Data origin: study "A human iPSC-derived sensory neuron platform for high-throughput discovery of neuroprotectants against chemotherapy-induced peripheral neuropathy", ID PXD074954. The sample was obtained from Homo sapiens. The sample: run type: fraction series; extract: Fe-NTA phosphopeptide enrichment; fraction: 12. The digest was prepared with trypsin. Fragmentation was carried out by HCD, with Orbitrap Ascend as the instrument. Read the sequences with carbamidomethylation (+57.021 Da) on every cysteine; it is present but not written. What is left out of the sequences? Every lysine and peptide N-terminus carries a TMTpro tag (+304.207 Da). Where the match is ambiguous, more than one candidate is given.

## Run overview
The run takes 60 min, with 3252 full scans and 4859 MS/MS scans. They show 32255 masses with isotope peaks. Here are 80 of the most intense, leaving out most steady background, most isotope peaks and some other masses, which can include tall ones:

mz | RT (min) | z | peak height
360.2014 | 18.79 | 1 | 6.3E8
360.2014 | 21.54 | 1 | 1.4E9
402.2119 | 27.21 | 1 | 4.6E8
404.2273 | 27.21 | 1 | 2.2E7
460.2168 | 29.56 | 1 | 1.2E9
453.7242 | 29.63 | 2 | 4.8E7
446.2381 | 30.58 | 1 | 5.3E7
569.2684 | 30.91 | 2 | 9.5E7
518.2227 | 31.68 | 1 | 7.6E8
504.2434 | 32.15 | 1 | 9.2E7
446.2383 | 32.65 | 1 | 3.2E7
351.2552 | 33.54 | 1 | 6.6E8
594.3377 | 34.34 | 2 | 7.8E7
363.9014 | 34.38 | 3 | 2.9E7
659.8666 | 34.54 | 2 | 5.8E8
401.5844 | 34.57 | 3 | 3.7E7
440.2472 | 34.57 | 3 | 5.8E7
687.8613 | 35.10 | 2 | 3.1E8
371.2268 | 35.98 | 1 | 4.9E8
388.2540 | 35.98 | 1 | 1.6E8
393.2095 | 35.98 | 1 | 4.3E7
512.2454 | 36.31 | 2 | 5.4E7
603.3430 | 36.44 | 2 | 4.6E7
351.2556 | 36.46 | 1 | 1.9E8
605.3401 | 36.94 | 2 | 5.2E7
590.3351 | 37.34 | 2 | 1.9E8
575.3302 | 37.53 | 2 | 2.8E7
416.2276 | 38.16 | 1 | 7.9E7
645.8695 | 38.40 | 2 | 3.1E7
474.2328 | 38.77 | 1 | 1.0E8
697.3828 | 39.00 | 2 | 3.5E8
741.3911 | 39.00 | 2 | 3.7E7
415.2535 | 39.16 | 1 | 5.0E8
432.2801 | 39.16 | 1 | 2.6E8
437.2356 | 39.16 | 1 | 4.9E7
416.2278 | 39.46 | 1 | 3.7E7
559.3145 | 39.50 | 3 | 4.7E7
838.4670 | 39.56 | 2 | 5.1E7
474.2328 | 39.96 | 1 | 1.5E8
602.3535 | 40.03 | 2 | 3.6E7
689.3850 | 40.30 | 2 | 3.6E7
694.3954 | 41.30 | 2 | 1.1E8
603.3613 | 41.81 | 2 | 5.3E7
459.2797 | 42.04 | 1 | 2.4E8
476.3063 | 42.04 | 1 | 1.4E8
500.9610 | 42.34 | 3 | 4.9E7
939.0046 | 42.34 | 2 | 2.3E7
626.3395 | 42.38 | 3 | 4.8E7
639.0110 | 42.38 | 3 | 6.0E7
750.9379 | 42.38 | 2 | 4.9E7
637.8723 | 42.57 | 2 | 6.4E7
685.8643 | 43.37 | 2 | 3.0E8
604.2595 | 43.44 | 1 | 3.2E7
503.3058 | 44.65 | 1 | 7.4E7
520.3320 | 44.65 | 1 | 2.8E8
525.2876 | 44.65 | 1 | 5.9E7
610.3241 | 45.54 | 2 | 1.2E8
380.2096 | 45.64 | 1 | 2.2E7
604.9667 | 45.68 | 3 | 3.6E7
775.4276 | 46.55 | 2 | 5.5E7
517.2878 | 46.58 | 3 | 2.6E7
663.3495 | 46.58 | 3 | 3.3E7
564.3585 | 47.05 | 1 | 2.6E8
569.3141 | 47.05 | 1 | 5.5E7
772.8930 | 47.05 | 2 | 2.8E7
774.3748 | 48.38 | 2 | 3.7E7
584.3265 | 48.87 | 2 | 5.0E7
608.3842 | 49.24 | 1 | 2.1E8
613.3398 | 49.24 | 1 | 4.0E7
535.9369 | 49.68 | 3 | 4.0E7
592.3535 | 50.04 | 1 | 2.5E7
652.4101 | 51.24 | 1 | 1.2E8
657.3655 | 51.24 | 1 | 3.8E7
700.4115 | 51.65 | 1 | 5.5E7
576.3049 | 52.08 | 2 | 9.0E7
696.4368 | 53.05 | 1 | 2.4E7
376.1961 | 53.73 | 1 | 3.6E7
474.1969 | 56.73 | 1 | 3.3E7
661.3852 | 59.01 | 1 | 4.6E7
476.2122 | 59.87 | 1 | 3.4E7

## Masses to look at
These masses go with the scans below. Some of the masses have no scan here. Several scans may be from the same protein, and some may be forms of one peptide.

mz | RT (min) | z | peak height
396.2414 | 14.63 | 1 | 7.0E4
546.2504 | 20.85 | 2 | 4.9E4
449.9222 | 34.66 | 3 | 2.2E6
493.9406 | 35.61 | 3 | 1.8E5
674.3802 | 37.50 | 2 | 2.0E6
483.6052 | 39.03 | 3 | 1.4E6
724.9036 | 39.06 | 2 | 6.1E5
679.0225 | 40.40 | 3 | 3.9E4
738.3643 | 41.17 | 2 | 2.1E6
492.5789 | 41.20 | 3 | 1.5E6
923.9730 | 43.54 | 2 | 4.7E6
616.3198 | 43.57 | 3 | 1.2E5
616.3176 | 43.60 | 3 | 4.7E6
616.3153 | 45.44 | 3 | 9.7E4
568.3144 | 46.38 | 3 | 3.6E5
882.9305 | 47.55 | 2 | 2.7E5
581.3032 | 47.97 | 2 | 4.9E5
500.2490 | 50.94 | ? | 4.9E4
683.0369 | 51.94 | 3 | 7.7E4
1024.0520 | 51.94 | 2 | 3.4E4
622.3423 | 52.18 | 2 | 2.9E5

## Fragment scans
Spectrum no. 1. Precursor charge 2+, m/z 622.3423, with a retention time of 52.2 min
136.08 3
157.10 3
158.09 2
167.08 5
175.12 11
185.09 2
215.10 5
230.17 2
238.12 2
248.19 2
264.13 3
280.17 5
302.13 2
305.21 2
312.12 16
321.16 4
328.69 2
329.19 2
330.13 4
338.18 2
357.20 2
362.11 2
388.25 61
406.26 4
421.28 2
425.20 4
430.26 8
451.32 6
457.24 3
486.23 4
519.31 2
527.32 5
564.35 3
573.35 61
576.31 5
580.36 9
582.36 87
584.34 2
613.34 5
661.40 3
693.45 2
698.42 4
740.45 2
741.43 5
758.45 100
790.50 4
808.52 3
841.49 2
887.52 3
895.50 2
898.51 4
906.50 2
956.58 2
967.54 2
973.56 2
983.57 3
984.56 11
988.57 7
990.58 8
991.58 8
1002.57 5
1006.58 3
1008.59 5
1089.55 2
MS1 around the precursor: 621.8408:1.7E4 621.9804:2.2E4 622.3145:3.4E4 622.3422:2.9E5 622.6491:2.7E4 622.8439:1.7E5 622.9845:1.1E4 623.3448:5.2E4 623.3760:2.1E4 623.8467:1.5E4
Ion assignments:
| m/z | ion |
|---|---|
| 175.12 | y1 +R |
| 338.18 | y2 +Y |
| 564.35 | y4 +LL |
| 661.40 | y5 +P |
| 758.45 | y6 +P |
| 486.23 | b1 +T[+79.9663] |
| 906.50 | b5 |
| 158.09 | y1-NH3 |
| 321.16 | y2-NH3 |
| 741.43 | y6-NH3 |
| 582.36 | b3-H3PO4 |
| 808.52 | b5-H3PO4 |
| 573.35 | parent-H3PO4(2+) |
| 613.34 | parent-H2O(2+) |
| 421.28 | internal PPLL |
| 584.34 | internal PPLLY |
| 136.08 | imm. Y |
| 305.21 | cleaved tag |
Ranking:
#1 T[+79.9663]PPLLYR | near certain
Protein: RNA-binding protein 15 (RBM15, Q96T37)

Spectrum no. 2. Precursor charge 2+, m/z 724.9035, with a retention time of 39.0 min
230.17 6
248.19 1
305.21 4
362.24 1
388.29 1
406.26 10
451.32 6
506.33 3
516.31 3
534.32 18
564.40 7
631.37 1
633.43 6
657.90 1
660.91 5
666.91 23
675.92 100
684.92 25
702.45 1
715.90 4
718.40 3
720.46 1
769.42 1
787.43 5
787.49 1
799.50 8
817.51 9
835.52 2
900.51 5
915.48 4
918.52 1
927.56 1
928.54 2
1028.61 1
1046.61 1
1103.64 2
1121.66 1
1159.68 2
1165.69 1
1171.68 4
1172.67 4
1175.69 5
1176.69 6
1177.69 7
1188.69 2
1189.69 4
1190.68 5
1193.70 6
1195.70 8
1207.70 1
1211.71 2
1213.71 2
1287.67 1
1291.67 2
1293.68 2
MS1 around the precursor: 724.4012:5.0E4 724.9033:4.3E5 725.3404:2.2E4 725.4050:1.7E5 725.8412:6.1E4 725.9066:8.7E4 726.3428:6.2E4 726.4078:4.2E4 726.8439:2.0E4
Ion assignments:
| m/z | ion |
|---|---|
| 451.32 | y1 +K |
| 564.40 | y2 +L |
| 915.48 | y5 +PSS[+79.9663] |
| 406.26 | b1 +T |
| 534.32 | b2 +Q |
| 631.37 | b3 +P |
| 718.40 | b4 +S |
| 633.43 | y3-H3PO4 |
| 720.46 | y4-H3PO4 |
| 817.51 | y5-H3PO4 |
| 516.31 | b2-H2O |
| 787.43 | b5-H3PO4 |
| 900.51 | b6-H3PO4 |
| 506.33 | a2 |
| 675.92 | parent-H3PO4(2+) |
| 715.90 | parent-H2O(2+) |
| 305.21 | cleaved tag |
Ranking:
#1 TQPSS[+79.9663]LK | near certain
Protein: Sprouty-related, EVH1 domain-containing protein 1 (SPRED1, Q7Z699)

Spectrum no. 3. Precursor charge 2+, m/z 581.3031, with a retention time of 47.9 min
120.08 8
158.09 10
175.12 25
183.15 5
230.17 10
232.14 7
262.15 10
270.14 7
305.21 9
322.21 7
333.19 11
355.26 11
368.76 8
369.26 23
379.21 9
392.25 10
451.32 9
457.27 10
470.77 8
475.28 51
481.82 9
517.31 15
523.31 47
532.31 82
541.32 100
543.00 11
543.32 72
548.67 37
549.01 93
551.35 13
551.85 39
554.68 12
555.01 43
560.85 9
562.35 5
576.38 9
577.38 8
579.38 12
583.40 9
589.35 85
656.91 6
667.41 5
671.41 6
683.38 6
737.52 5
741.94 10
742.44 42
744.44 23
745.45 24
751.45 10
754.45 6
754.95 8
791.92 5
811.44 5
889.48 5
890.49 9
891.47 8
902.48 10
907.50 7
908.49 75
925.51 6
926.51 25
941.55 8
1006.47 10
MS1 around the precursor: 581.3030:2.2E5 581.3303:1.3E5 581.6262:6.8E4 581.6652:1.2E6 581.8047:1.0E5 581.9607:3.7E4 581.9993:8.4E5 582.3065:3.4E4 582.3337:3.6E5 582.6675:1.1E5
Ion assignments:
| m/z | ion |
|---|---|
| 175.12 | y1 +R |
| 232.14 | y2 +G |
| 379.21 | y3 +F |
| 589.35 | y5 +PL |
| 392.25 | b1 +S |
| 158.09 | y1-NH3 |
| 475.28 | b2-H3PO4 |
| 532.31 | parent-H3PO4(2+) |
| 120.08 | imm. F |
| 305.21 | cleaved tag |
Ranking:
#1 ST[+79.9663]PLFGR | near certain
Protein: Striated muscle preferentially expressed protein kinase (SPEG, Q15772)

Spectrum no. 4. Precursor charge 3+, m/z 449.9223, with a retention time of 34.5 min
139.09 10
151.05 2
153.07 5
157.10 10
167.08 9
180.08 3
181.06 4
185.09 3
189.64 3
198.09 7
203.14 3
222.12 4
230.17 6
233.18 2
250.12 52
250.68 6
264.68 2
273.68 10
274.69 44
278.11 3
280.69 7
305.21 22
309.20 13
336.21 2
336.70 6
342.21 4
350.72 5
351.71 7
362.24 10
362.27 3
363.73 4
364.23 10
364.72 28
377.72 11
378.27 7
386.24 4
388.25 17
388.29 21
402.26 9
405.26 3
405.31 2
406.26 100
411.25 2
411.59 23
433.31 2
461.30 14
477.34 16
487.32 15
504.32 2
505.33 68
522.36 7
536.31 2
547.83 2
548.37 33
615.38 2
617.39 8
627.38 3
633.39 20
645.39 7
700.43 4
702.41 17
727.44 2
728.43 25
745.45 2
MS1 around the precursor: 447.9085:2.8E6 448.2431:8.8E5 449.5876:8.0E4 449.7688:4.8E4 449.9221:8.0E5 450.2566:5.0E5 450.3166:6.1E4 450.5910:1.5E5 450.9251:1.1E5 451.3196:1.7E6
Ion assignments:
| m/z | ion |
|---|---|
| 548.37 | y2 +PK |
| 274.69 | y2(2+) |
| 362.24 | b1 +G |
| 633.39 | b4 +IAS |
| 433.31 | y1-H2O |
| 617.39 | y3-H3PO4 |
| 309.20 | y3-H3PO4(2+) |
| 615.38 | b4-H2O |
| 702.41 | b5-H3PO4 |
| 305.21 | cleaved tag |
Ranking:
#1 GIASS[+79.9663]PK | long shot
Protein: Cancer/testis antigen family 45 member A10 (CT45A10, P0DMU9), if the peptide is right

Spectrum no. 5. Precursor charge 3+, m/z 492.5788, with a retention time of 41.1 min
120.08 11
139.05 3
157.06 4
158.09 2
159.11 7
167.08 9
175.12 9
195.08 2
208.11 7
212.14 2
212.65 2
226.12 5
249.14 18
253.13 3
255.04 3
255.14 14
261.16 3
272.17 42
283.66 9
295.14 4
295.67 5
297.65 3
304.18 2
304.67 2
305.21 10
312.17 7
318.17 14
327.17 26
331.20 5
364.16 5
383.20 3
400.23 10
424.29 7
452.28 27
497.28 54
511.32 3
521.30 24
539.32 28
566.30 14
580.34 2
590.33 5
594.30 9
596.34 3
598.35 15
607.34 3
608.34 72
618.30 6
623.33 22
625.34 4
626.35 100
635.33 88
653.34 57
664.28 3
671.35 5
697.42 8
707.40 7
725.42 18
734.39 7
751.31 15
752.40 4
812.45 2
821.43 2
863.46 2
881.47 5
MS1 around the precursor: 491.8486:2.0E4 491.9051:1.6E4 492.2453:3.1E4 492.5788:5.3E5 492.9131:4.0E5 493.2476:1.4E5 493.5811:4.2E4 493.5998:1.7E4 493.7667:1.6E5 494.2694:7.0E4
Ion assignments:
| m/z | ion |
|---|---|
| 175.12 | y1 +R |
| 272.17 | y2 +P |
| 400.23 | y3 +Q |
| 497.28 | y4 +P |
| 249.14 | y4(2+) |
| 664.28 | y5 +S[+79.9663] |
| 751.31 | y6 +S |
| 452.28 | b1 +F |
| 539.32 | b2 +S |
| 626.35 | b3 +S |
| 725.42 | b4 +V |
| 812.45 | b5 +S |
| 158.09 | y1-NH3 |
| 255.14 | y2-NH3 |
| 383.20 | y3-NH3 |
| 566.30 | y5-H3PO4 |
| 283.66 | y5-H3PO4(2+) |
| 653.34 | y6-H3PO4 |
| 327.17 | y6-H3PO4(2+) |
| 752.40 | y7-H3PO4 |
| 521.30 | b2-H2O |
| 608.34 | b3-H2O |
| 707.40 | b4-H2O |
| 881.47 | b6-H3PO4 |
| 424.29 | a1 |
| 511.32 | a2 |
| 598.35 | a3 |
| 697.42 | a4 |
| 226.12 | internal PQ |
| 255.04 | internal SS[+79.9663] |
| 120.08 | imm. F |
| 305.21 | cleaved tag |
Ranking:
#1 FSSVSS[+79.9663]PQPR | near certain
Protein: NHS-like protein 3 (NHSL3, Q9P206)

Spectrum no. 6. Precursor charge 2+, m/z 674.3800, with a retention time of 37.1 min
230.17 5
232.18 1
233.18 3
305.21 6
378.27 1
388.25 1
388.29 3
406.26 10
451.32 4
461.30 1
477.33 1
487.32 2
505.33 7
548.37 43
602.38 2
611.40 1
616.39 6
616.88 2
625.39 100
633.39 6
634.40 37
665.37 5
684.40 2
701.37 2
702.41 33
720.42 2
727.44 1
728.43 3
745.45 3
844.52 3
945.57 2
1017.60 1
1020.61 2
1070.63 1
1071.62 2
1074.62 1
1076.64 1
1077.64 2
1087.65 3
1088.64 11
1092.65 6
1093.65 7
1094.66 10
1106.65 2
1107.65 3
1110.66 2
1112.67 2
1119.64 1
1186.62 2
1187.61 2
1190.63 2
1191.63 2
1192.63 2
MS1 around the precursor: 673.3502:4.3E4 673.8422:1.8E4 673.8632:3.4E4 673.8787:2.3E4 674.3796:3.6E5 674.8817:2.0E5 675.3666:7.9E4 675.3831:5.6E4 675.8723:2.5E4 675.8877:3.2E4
Ion assignments:
| m/z | ion |
|---|---|
| 451.32 | y1 +K |
| 548.37 | y2 +P |
| 633.39 | b4 |
| 702.41 | b5-H3PO4 |
| 625.39 | parent-H3PO4(2+) |
| 665.37 | parent-H2O(2+) |
| 305.21 | cleaved tag |
Ranking:
#1 GIASS[+79.9663]PK | long shot
Protein: Cancer/testis antigen family 45 member A10 (CT45A10, P0DMU9), if the peptide is right

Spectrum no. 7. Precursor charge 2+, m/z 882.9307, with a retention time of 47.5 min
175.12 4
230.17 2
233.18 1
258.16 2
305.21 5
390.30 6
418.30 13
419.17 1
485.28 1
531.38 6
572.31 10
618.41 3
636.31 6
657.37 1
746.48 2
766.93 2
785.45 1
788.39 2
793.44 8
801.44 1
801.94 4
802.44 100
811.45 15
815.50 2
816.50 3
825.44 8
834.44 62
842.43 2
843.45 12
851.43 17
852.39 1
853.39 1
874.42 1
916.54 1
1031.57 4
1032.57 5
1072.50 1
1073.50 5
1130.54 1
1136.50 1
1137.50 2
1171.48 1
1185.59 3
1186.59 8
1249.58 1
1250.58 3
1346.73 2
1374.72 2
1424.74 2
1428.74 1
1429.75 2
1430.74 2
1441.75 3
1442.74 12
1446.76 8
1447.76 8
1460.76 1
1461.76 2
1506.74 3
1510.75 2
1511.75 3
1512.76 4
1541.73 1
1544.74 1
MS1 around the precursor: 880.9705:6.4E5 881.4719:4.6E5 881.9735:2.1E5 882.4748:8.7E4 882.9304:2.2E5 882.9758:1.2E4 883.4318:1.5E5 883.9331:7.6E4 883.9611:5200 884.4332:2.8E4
Ion assignments:
| m/z | ion |
|---|---|
| 175.12 | y1 +R |
| 636.31 | y5 |
| 852.39 | y7 +TD |
| 418.30 | b1 +I |
| 531.38 | b2 +L |
| 618.41 | b3 +S |
| 746.48 | b4 +Q |
| 258.16 | y2-CH4SO |
| 419.17 | y3-NH3 |
| 485.28 | y4-CH4SO |
| 572.31 | y5-CH4SO |
| 788.39 | y7-CH4SO |
| 1136.50 | y10-H3PO4 |
| 1249.58 | y11-H3PO4 |
| 815.50 | b5-H3PO4 |
| 916.54 | b6-H3PO4 |
| 1031.57 | b7-H3PO4 |
| 390.30 | a1 |
| 874.42 | parent-NH3(2+) |
| 305.21 | cleaved tag |
| 1032.57 | b7-H3PO4 M+1 |
Ranking:
#1 ILSQS[+79.9663]TDSLNM[+15.9949]R | very likely
Protein: Rho guanine nucleotide exchange factor 2 (ARHGEF2, Q92974)

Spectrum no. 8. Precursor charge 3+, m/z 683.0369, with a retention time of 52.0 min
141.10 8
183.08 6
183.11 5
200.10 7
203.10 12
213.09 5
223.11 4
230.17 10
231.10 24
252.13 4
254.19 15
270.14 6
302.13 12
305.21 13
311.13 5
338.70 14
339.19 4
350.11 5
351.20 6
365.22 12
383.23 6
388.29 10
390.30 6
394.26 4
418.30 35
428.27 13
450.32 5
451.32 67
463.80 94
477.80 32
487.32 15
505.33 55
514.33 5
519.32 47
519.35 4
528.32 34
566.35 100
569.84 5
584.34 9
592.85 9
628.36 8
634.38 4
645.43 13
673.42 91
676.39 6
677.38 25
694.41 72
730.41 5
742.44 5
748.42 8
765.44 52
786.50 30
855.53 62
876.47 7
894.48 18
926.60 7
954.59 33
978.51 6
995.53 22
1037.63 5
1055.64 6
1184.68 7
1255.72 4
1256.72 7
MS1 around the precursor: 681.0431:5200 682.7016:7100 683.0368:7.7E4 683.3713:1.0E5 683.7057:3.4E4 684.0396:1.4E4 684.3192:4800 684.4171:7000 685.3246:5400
Ion assignments:
| m/z | ion |
|---|---|
| 451.32 | y1 +K |
| 566.35 | y2 +D |
| 694.41 | y3 +Q |
| 765.44 | y4 +A |
| 383.23 | y4(2+) |
| 894.48 | y5 +E |
| 995.53 | y6 +T |
| 418.30 | b1 +I |
| 505.33 | b2 +S |
| 673.42 | b4 +PA |
| 786.50 | b5 +L |
| 676.39 | y3-H2O |
| 677.38 | y3-NH3 |
| 338.70 | y3-H2O(2+) |
| 339.19 | y3-NH3(2+) |
| 748.42 | y4-NH3 |
| 876.47 | y5-H2O |
| 978.51 | y6-NH3 |
| 487.32 | b2-H2O |
| 855.53 | b6-H3PO4 |
| 954.59 | b7-H3PO4 |
| 1055.64 | b8-H3PO4 |
| 1184.68 | b9-H3PO4 |
| 1255.72 | b10-H3PO4 |
| 390.30 | a1 |
| 645.43 | a4 |
| 200.10 | internal AQ |
| 203.10 | internal TE-CO |
| 213.09 | internal TE-H2O |
| 231.10 | internal TE |
| 302.13 | internal TEA |
| 305.21 | cleaved tag |
| 1256.72 | b10-H3PO4 M+1 |
Ranking:
#1 ISPALS[+79.9663]VTEAQDK | near certain
Protein: Sorting nexin-19 (SNX19, Q92543)

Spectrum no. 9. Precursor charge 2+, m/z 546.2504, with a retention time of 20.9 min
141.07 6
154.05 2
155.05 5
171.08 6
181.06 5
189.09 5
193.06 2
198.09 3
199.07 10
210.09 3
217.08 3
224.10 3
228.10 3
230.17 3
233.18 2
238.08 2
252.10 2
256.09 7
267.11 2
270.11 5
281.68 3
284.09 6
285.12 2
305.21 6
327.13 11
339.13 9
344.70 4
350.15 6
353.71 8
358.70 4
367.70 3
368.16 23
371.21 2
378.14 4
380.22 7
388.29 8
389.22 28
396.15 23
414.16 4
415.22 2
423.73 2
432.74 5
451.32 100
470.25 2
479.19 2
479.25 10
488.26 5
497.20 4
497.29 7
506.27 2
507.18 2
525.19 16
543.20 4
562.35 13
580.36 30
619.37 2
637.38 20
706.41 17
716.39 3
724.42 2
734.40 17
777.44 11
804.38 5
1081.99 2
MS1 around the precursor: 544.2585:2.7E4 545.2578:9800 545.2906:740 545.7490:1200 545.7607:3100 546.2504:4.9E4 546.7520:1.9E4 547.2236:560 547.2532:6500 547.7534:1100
Ion assignments: none
Ranking: none found

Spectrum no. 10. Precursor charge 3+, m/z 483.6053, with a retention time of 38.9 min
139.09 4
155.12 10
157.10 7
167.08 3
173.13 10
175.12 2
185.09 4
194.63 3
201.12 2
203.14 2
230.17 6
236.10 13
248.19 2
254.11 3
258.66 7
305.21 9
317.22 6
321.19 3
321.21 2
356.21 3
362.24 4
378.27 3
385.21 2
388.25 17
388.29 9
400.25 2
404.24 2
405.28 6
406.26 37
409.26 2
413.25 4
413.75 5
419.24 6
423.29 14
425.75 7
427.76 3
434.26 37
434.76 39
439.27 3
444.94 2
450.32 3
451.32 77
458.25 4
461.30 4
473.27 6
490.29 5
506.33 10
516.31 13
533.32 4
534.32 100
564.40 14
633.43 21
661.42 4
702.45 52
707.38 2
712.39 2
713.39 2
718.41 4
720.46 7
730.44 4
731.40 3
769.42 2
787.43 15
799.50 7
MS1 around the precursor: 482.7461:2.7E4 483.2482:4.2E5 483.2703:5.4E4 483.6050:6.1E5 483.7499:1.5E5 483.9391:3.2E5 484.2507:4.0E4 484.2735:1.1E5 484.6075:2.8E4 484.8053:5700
The same neutral mass as scan 2, in a different charge state and at about the same time. Shared peaks include that scan's b1, b2, b4, y1 and y2.
Ion assignments:
| m/z | ion |
|---|---|
| 451.32 | y1 +K |
| 564.40 | y2 +L |
| 731.40 | y3 +S[+79.9663] |
| 458.25 | y5(2+) +PS |
| 406.26 | b1 +T |
| 534.32 | b2 +Q |
| 718.41 | b4 +PS |
| 633.43 | y3-H3PO4 |
| 713.39 | y3-H2O |
| 317.22 | y3-H3PO4(2+) |
| 720.46 | y4-H3PO4 |
| 409.26 | y5-H3PO4(2+) |
| 516.31 | b2-H2O |
| 787.43 | b5-H3PO4 |
| 378.27 | a1 |
| 506.33 | a2 |
| 157.10 | internal PS-CO |
| 167.08 | internal PS-H2O |
| 185.09 | internal PS |
| 305.21 | cleaved tag |
Ranking:
#1 TQPSS[+79.9663]LK | near certain
Protein: Sprouty-related, EVH1 domain-containing protein 1 (SPRED1, Q7Z699)

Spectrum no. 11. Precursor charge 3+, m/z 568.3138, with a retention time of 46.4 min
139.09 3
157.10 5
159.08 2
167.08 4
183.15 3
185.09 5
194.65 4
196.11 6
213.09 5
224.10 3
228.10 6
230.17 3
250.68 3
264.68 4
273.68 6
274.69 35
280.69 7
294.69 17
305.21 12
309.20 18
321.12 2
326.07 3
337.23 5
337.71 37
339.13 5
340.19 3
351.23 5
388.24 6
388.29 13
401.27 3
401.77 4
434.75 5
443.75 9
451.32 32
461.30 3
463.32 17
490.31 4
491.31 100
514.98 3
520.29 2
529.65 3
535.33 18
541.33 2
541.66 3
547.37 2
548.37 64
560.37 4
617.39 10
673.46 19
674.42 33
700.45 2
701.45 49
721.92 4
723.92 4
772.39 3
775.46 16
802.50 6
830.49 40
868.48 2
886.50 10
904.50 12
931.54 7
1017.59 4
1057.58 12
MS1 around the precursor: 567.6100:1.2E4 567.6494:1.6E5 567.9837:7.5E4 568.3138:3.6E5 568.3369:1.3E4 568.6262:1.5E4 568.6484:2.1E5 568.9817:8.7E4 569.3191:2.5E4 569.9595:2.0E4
Ion assignments:
| m/z | ion |
|---|---|
| 294.69 | y2(2+) +HK |
| 701.45 | y3 +L |
| 351.23 | y3(2+) |
| 802.50 | y4 +T |
| 931.54 | y5 +E |
Ranking:
#1 NM[+15.9949]FGETLHK at M+2 | long shot
Protein: Neurofibromin (NF1, P21359), if the peptide is right

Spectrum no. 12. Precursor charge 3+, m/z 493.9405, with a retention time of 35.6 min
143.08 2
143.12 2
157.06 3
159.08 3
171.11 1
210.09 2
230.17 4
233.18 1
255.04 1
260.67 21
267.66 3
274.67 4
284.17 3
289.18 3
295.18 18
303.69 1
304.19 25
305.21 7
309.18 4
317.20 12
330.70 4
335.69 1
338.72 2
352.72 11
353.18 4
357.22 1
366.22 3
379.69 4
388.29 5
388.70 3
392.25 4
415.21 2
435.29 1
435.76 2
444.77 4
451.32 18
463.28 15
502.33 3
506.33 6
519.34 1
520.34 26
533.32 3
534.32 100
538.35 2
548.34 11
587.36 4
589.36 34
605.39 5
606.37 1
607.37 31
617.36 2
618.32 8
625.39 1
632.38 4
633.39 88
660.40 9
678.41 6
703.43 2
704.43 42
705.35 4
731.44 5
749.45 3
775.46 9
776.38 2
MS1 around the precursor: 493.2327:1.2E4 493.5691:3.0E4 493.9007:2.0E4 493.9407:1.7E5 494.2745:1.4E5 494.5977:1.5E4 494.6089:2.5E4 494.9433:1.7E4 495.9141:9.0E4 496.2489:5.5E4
Ion assignments:
| m/z | ion |
|---|---|
| 451.32 | y1 +K |
| 618.32 | y2 +S[+79.9663] |
| 705.35 | y3 +S |
| 353.18 | y3(2+) |
| 776.38 | y4 +A |
| 388.70 | y4(2+) |
| 392.25 | b1 +S |
| 463.28 | b2 +A |
| 534.32 | b3 +A |
| 633.39 | b4 +V |
| 704.43 | b5 +A |
| 775.46 | b6 +A |
| 520.34 | y2-H3PO4 |
| 260.67 | y2-H3PO4(2+) |
| 607.37 | y3-H3PO4 |
| 304.19 | y3-H3PO4(2+) |
| 678.41 | y4-H3PO4 |
| 379.69 | y4-H2O(2+) |
| 749.45 | y5-H3PO4 |
| 415.21 | y5-H2O(2+) |
| 435.29 | a2 |
| 506.33 | a3 |
| 605.39 | a4 |
| 143.08 | internal AA |
| 143.12 | internal AV-CO |
| 159.08 | internal AS |
| 171.11 | internal AV |
| 255.04 | internal SS[+79.9663] |
| 305.21 | cleaved tag |
Ranking:
#1 SAAVAASS[+79.9663]K | near certain
Protein: CAP-Gly domain-containing linker protein 2 (CLIP2, Q9UDT6)

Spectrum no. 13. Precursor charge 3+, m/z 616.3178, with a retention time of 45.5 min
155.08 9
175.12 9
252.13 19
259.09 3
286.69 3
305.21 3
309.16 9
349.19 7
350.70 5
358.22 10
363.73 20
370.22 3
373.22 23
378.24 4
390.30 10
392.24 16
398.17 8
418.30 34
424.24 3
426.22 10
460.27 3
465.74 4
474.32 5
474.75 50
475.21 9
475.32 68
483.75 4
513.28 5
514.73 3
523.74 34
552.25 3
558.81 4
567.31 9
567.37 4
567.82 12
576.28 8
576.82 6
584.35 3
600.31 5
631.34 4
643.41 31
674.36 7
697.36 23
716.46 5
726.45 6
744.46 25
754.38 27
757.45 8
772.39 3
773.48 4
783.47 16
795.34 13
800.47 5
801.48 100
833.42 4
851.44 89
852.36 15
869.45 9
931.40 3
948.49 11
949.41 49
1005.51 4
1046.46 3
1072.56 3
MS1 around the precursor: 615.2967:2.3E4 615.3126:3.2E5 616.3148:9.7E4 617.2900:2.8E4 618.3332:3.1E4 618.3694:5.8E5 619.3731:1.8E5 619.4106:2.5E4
Ion assignments:
| m/z | ion |
|---|---|
| 175.12 | y1 +R |
| 373.22 | y3 +PT |
| 795.34 | y7 |
| 398.17 | y7(2+) |
| 852.36 | y8 +G |
| 949.41 | y9 +P |
| 475.21 | y9(2+) |
| 1046.46 | y10 +P |
| 523.74 | y10(2+) |
| 552.25 | y11(2+) +G |
| 418.30 | b1 +L |
| 475.32 | b2 +G |
| 643.41 | b4 +PA |
| 744.46 | b5 +T |
| 801.48 | b6 +G |
| 513.28 | y5-H3PO4 |
| 600.31 | y6-H3PO4 |
| 697.36 | y7-H3PO4 |
| 349.19 | y7-H3PO4(2+) |
| 754.38 | y8-H3PO4 |
| 851.44 | y9-H3PO4 |
| 931.40 | y9-H2O |
| 426.22 | y9-H3PO4(2+) |
| 948.49 | y10-H3PO4 |
| 474.75 | y10-H3PO4(2+) |
| 514.73 | y10-H2O(2+) |
| 1005.51 | y11-H3PO4 |
| 726.45 | b5-H2O |
| 783.47 | b6-H2O |
| 390.30 | a1 |
| 716.46 | a5 |
| 773.48 | a6 |
| 155.08 | internal GP |
| 252.13 | internal GPP |
| 309.16 | internal GPPG |
| 305.21 | cleaved tag |
Ranking:
#1 LGPATGPPGPSAS[+79.9663]PTR | very likely
Protein: Palmitoyltransferase ZDHHC8 (ZDHHC8, Q9ULC8)

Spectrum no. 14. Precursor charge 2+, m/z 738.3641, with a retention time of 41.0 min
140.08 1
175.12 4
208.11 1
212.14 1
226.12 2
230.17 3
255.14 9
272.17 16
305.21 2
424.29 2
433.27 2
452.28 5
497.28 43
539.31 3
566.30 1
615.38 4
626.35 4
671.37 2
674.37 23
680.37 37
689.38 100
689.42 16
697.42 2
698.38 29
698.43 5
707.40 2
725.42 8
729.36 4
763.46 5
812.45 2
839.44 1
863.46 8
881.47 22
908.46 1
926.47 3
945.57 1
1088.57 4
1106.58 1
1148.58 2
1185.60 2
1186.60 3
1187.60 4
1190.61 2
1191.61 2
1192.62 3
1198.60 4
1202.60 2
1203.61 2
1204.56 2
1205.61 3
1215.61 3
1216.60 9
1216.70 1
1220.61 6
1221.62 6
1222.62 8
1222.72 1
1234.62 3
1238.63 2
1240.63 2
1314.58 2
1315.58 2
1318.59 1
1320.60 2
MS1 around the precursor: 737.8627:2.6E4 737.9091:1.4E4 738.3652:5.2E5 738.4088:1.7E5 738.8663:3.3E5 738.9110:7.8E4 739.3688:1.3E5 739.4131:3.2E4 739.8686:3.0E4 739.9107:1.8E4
The same neutral mass as scan 5, at another charge and at about the same time. The peaks in common include that scan's b1, b2, b3, b4, b5, y1, y2 and y4.
Ion assignments:
| m/z | ion |
|---|---|
| 175.12 | y1 +R |
| 272.17 | y2 +P |
| 497.28 | y4 +PQ |
| 452.28 | b1 +F |
| 539.31 | b2 +S |
| 626.35 | b3 +S |
| 725.42 | b4 +V |
| 812.45 | b5 +S |
| 1204.56 | b8 +S[+79.9663]PQ |
| 255.14 | y2-NH3 |
| 566.30 | y5-H3PO4 |
| 839.44 | y8-H3PO4 |
| 926.47 | y9-H3PO4 |
| 707.40 | b4-H2O |
| 881.47 | b6-H3PO4 |
| 1106.58 | b8-H3PO4 |
| 424.29 | a1 |
| 697.42 | a4 |
| 689.38 | parent-H3PO4(2+) |
| 729.36 | parent-H2O(2+) |
| 226.12 | internal PQ |
| 305.21 | cleaved tag |
Ranking:
#1 FSSVSS[+79.9663]PQPR | near certain
Protein: NHS-like protein 3 (NHSL3, Q9P206)

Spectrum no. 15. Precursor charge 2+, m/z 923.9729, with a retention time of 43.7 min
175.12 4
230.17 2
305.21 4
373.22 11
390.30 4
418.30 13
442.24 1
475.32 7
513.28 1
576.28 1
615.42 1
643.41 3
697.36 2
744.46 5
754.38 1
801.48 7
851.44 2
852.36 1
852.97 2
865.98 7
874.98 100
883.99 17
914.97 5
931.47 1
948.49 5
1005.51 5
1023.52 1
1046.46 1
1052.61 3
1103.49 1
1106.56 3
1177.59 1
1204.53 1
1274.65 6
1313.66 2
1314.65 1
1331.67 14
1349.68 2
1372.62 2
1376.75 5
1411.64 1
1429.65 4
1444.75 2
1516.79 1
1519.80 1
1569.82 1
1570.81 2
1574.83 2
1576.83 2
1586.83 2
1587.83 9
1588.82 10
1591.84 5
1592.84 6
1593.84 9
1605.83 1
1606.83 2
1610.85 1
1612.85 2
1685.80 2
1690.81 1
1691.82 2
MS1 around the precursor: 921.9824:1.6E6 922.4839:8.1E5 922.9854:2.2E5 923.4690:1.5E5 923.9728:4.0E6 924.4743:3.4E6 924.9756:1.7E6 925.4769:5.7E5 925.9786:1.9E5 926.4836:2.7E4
Same neutral mass as scan 13, in a different charge state, but 2 min earlier. The peaks in common include scan 13's b2, b4, b5, b6, y1, y3, y8 and y10.
Ion assignments:
| m/z | ion |
|---|---|
| 175.12 | y1 +R |
| 373.22 | y3 +PT |
| 852.36 | y8 |
| 1046.46 | y10 +PP |
| 1103.49 | y11 +G |
| 1204.53 | y12 +T |
| 1372.62 | y14 +PA |
| 1429.65 | y15 +G |
| 418.30 | b1 +L |
| 475.32 | b2 +G |
| 643.41 | b4 +PA |
| 744.46 | b5 +T |
| 801.48 | b6 +G |
| 1052.61 | b9 +PPG |
| 442.24 | y4-H3PO4 |
| 513.28 | y5-H3PO4 |
| 697.36 | y7-H3PO4 |
| 754.38 | y8-H3PO4 |
| 851.44 | y9-H3PO4 |
| 948.49 | y10-H3PO4 |
| 1005.51 | y11-H3PO4 |
| 1106.56 | y12-H3PO4 |
| 1177.59 | y13-H3PO4 |
| 1274.65 | y14-H3PO4 |
| 1331.67 | y15-H3PO4 |
| 1411.64 | y15-H2O |
| 1376.75 | b13-H3PO4 |
| 390.30 | a1 |
| 615.42 | a4 |
| 874.98 | parent-H3PO4(2+) |
| 914.97 | parent-H2O(2+) |
| 305.21 | cleaved tag |
Ranking:
#1 LGPATGPPGPSAS[+79.9663]PTR | near certain
Protein: Palmitoyltransferase ZDHHC8 (ZDHHC8, Q9ULC8)

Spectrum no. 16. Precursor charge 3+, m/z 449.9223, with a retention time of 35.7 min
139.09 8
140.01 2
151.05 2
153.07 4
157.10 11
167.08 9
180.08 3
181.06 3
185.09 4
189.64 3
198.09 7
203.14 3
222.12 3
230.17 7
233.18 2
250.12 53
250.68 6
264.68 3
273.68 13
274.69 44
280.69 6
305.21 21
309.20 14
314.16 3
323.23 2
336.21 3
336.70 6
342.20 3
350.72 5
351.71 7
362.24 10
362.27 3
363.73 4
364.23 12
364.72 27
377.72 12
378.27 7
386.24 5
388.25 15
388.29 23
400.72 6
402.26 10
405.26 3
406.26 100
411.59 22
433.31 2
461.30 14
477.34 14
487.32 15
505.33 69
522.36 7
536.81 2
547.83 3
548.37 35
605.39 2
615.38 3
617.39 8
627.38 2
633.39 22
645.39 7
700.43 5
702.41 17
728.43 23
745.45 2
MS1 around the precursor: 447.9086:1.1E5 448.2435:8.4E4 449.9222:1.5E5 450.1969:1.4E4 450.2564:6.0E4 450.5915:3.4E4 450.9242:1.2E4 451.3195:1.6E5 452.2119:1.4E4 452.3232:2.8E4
Ion assignments:
| m/z | ion |
|---|---|
| 548.37 | y2 +PK |
| 274.69 | y2(2+) |
| 362.24 | b1 +G |
| 633.39 | b4 +IAS |
| 433.31 | y1-H2O |
| 617.39 | y3-H3PO4 |
| 309.20 | y3-H3PO4(2+) |
| 615.38 | b4-H2O |
| 702.41 | b5-H3PO4 |
| 605.39 | a4 |
| 305.21 | cleaved tag |
Ranking:
#1 GIASS[+79.9663]PK | long shot
Protein: Cancer/testis antigen family 45 member A10 (CT45A10, P0DMU9), if the peptide is right

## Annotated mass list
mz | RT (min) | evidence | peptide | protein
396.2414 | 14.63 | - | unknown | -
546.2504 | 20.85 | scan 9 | unknown | -
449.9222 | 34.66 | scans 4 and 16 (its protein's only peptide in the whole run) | GIASS[+79.9663]PK (only a guess) | CT45A10, if the peptide is right (rests on one peptide)
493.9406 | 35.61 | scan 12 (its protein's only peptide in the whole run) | SAAVAASS[+79.9663]K | CLIP2 (rests on one peptide)
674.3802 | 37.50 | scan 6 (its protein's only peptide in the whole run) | GIASS[+79.9663]PK (only a guess) | CT45A10, if the peptide is right (rests on one peptide)
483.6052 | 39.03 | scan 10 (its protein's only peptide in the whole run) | TQPSS[+79.9663]LK | SPRED1 (rests on one peptide)
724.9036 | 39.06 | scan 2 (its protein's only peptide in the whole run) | TQPSS[+79.9663]LK | SPRED1 (rests on one peptide)
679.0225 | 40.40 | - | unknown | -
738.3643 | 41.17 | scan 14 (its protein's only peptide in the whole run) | FSSVSS[+79.9663]PQPR | NHSL3 (rests on one peptide)
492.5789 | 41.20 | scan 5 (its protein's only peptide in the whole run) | FSSVSS[+79.9663]PQPR | NHSL3 (rests on one peptide)
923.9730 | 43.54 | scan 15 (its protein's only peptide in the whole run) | LGPATGPPGPSAS[+79.9663]PTR | ZDHHC8 (rests on one peptide)
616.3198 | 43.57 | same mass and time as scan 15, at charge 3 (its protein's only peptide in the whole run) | LGPATGPPGPSAS[+79.9663]PTR | ZDHHC8 (rests on one peptide)
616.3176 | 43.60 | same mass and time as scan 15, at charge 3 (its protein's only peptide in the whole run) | LGPATGPPGPSAS[+79.9663]PTR | ZDHHC8 (rests on one peptide)
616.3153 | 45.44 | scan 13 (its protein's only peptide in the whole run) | LGPATGPPGPSAS[+79.9663]PTR | ZDHHC8 (rests on one peptide)
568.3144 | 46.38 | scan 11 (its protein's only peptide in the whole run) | NM[+15.9949]FGETLHK at M+2 (only a guess) | NF1, if the peptide is right (rests on one peptide)
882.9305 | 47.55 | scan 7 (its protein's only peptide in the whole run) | ILSQS[+79.9663]TDSLNM[+15.9949]R | ARHGEF2 (rests on one peptide)
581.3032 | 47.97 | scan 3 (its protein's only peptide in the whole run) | ST[+79.9663]PLFGR | SPEG (rests on one peptide)
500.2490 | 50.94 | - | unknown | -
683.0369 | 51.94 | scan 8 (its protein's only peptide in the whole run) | ISPALS[+79.9663]VTEAQDK | SNX19 (rests on one peptide)
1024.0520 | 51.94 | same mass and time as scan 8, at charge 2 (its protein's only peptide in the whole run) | ISPALS[+79.9663]VTEAQDK | SNX19 (rests on one peptide)
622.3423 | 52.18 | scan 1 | T[+79.9663]PPLLYR | RBM15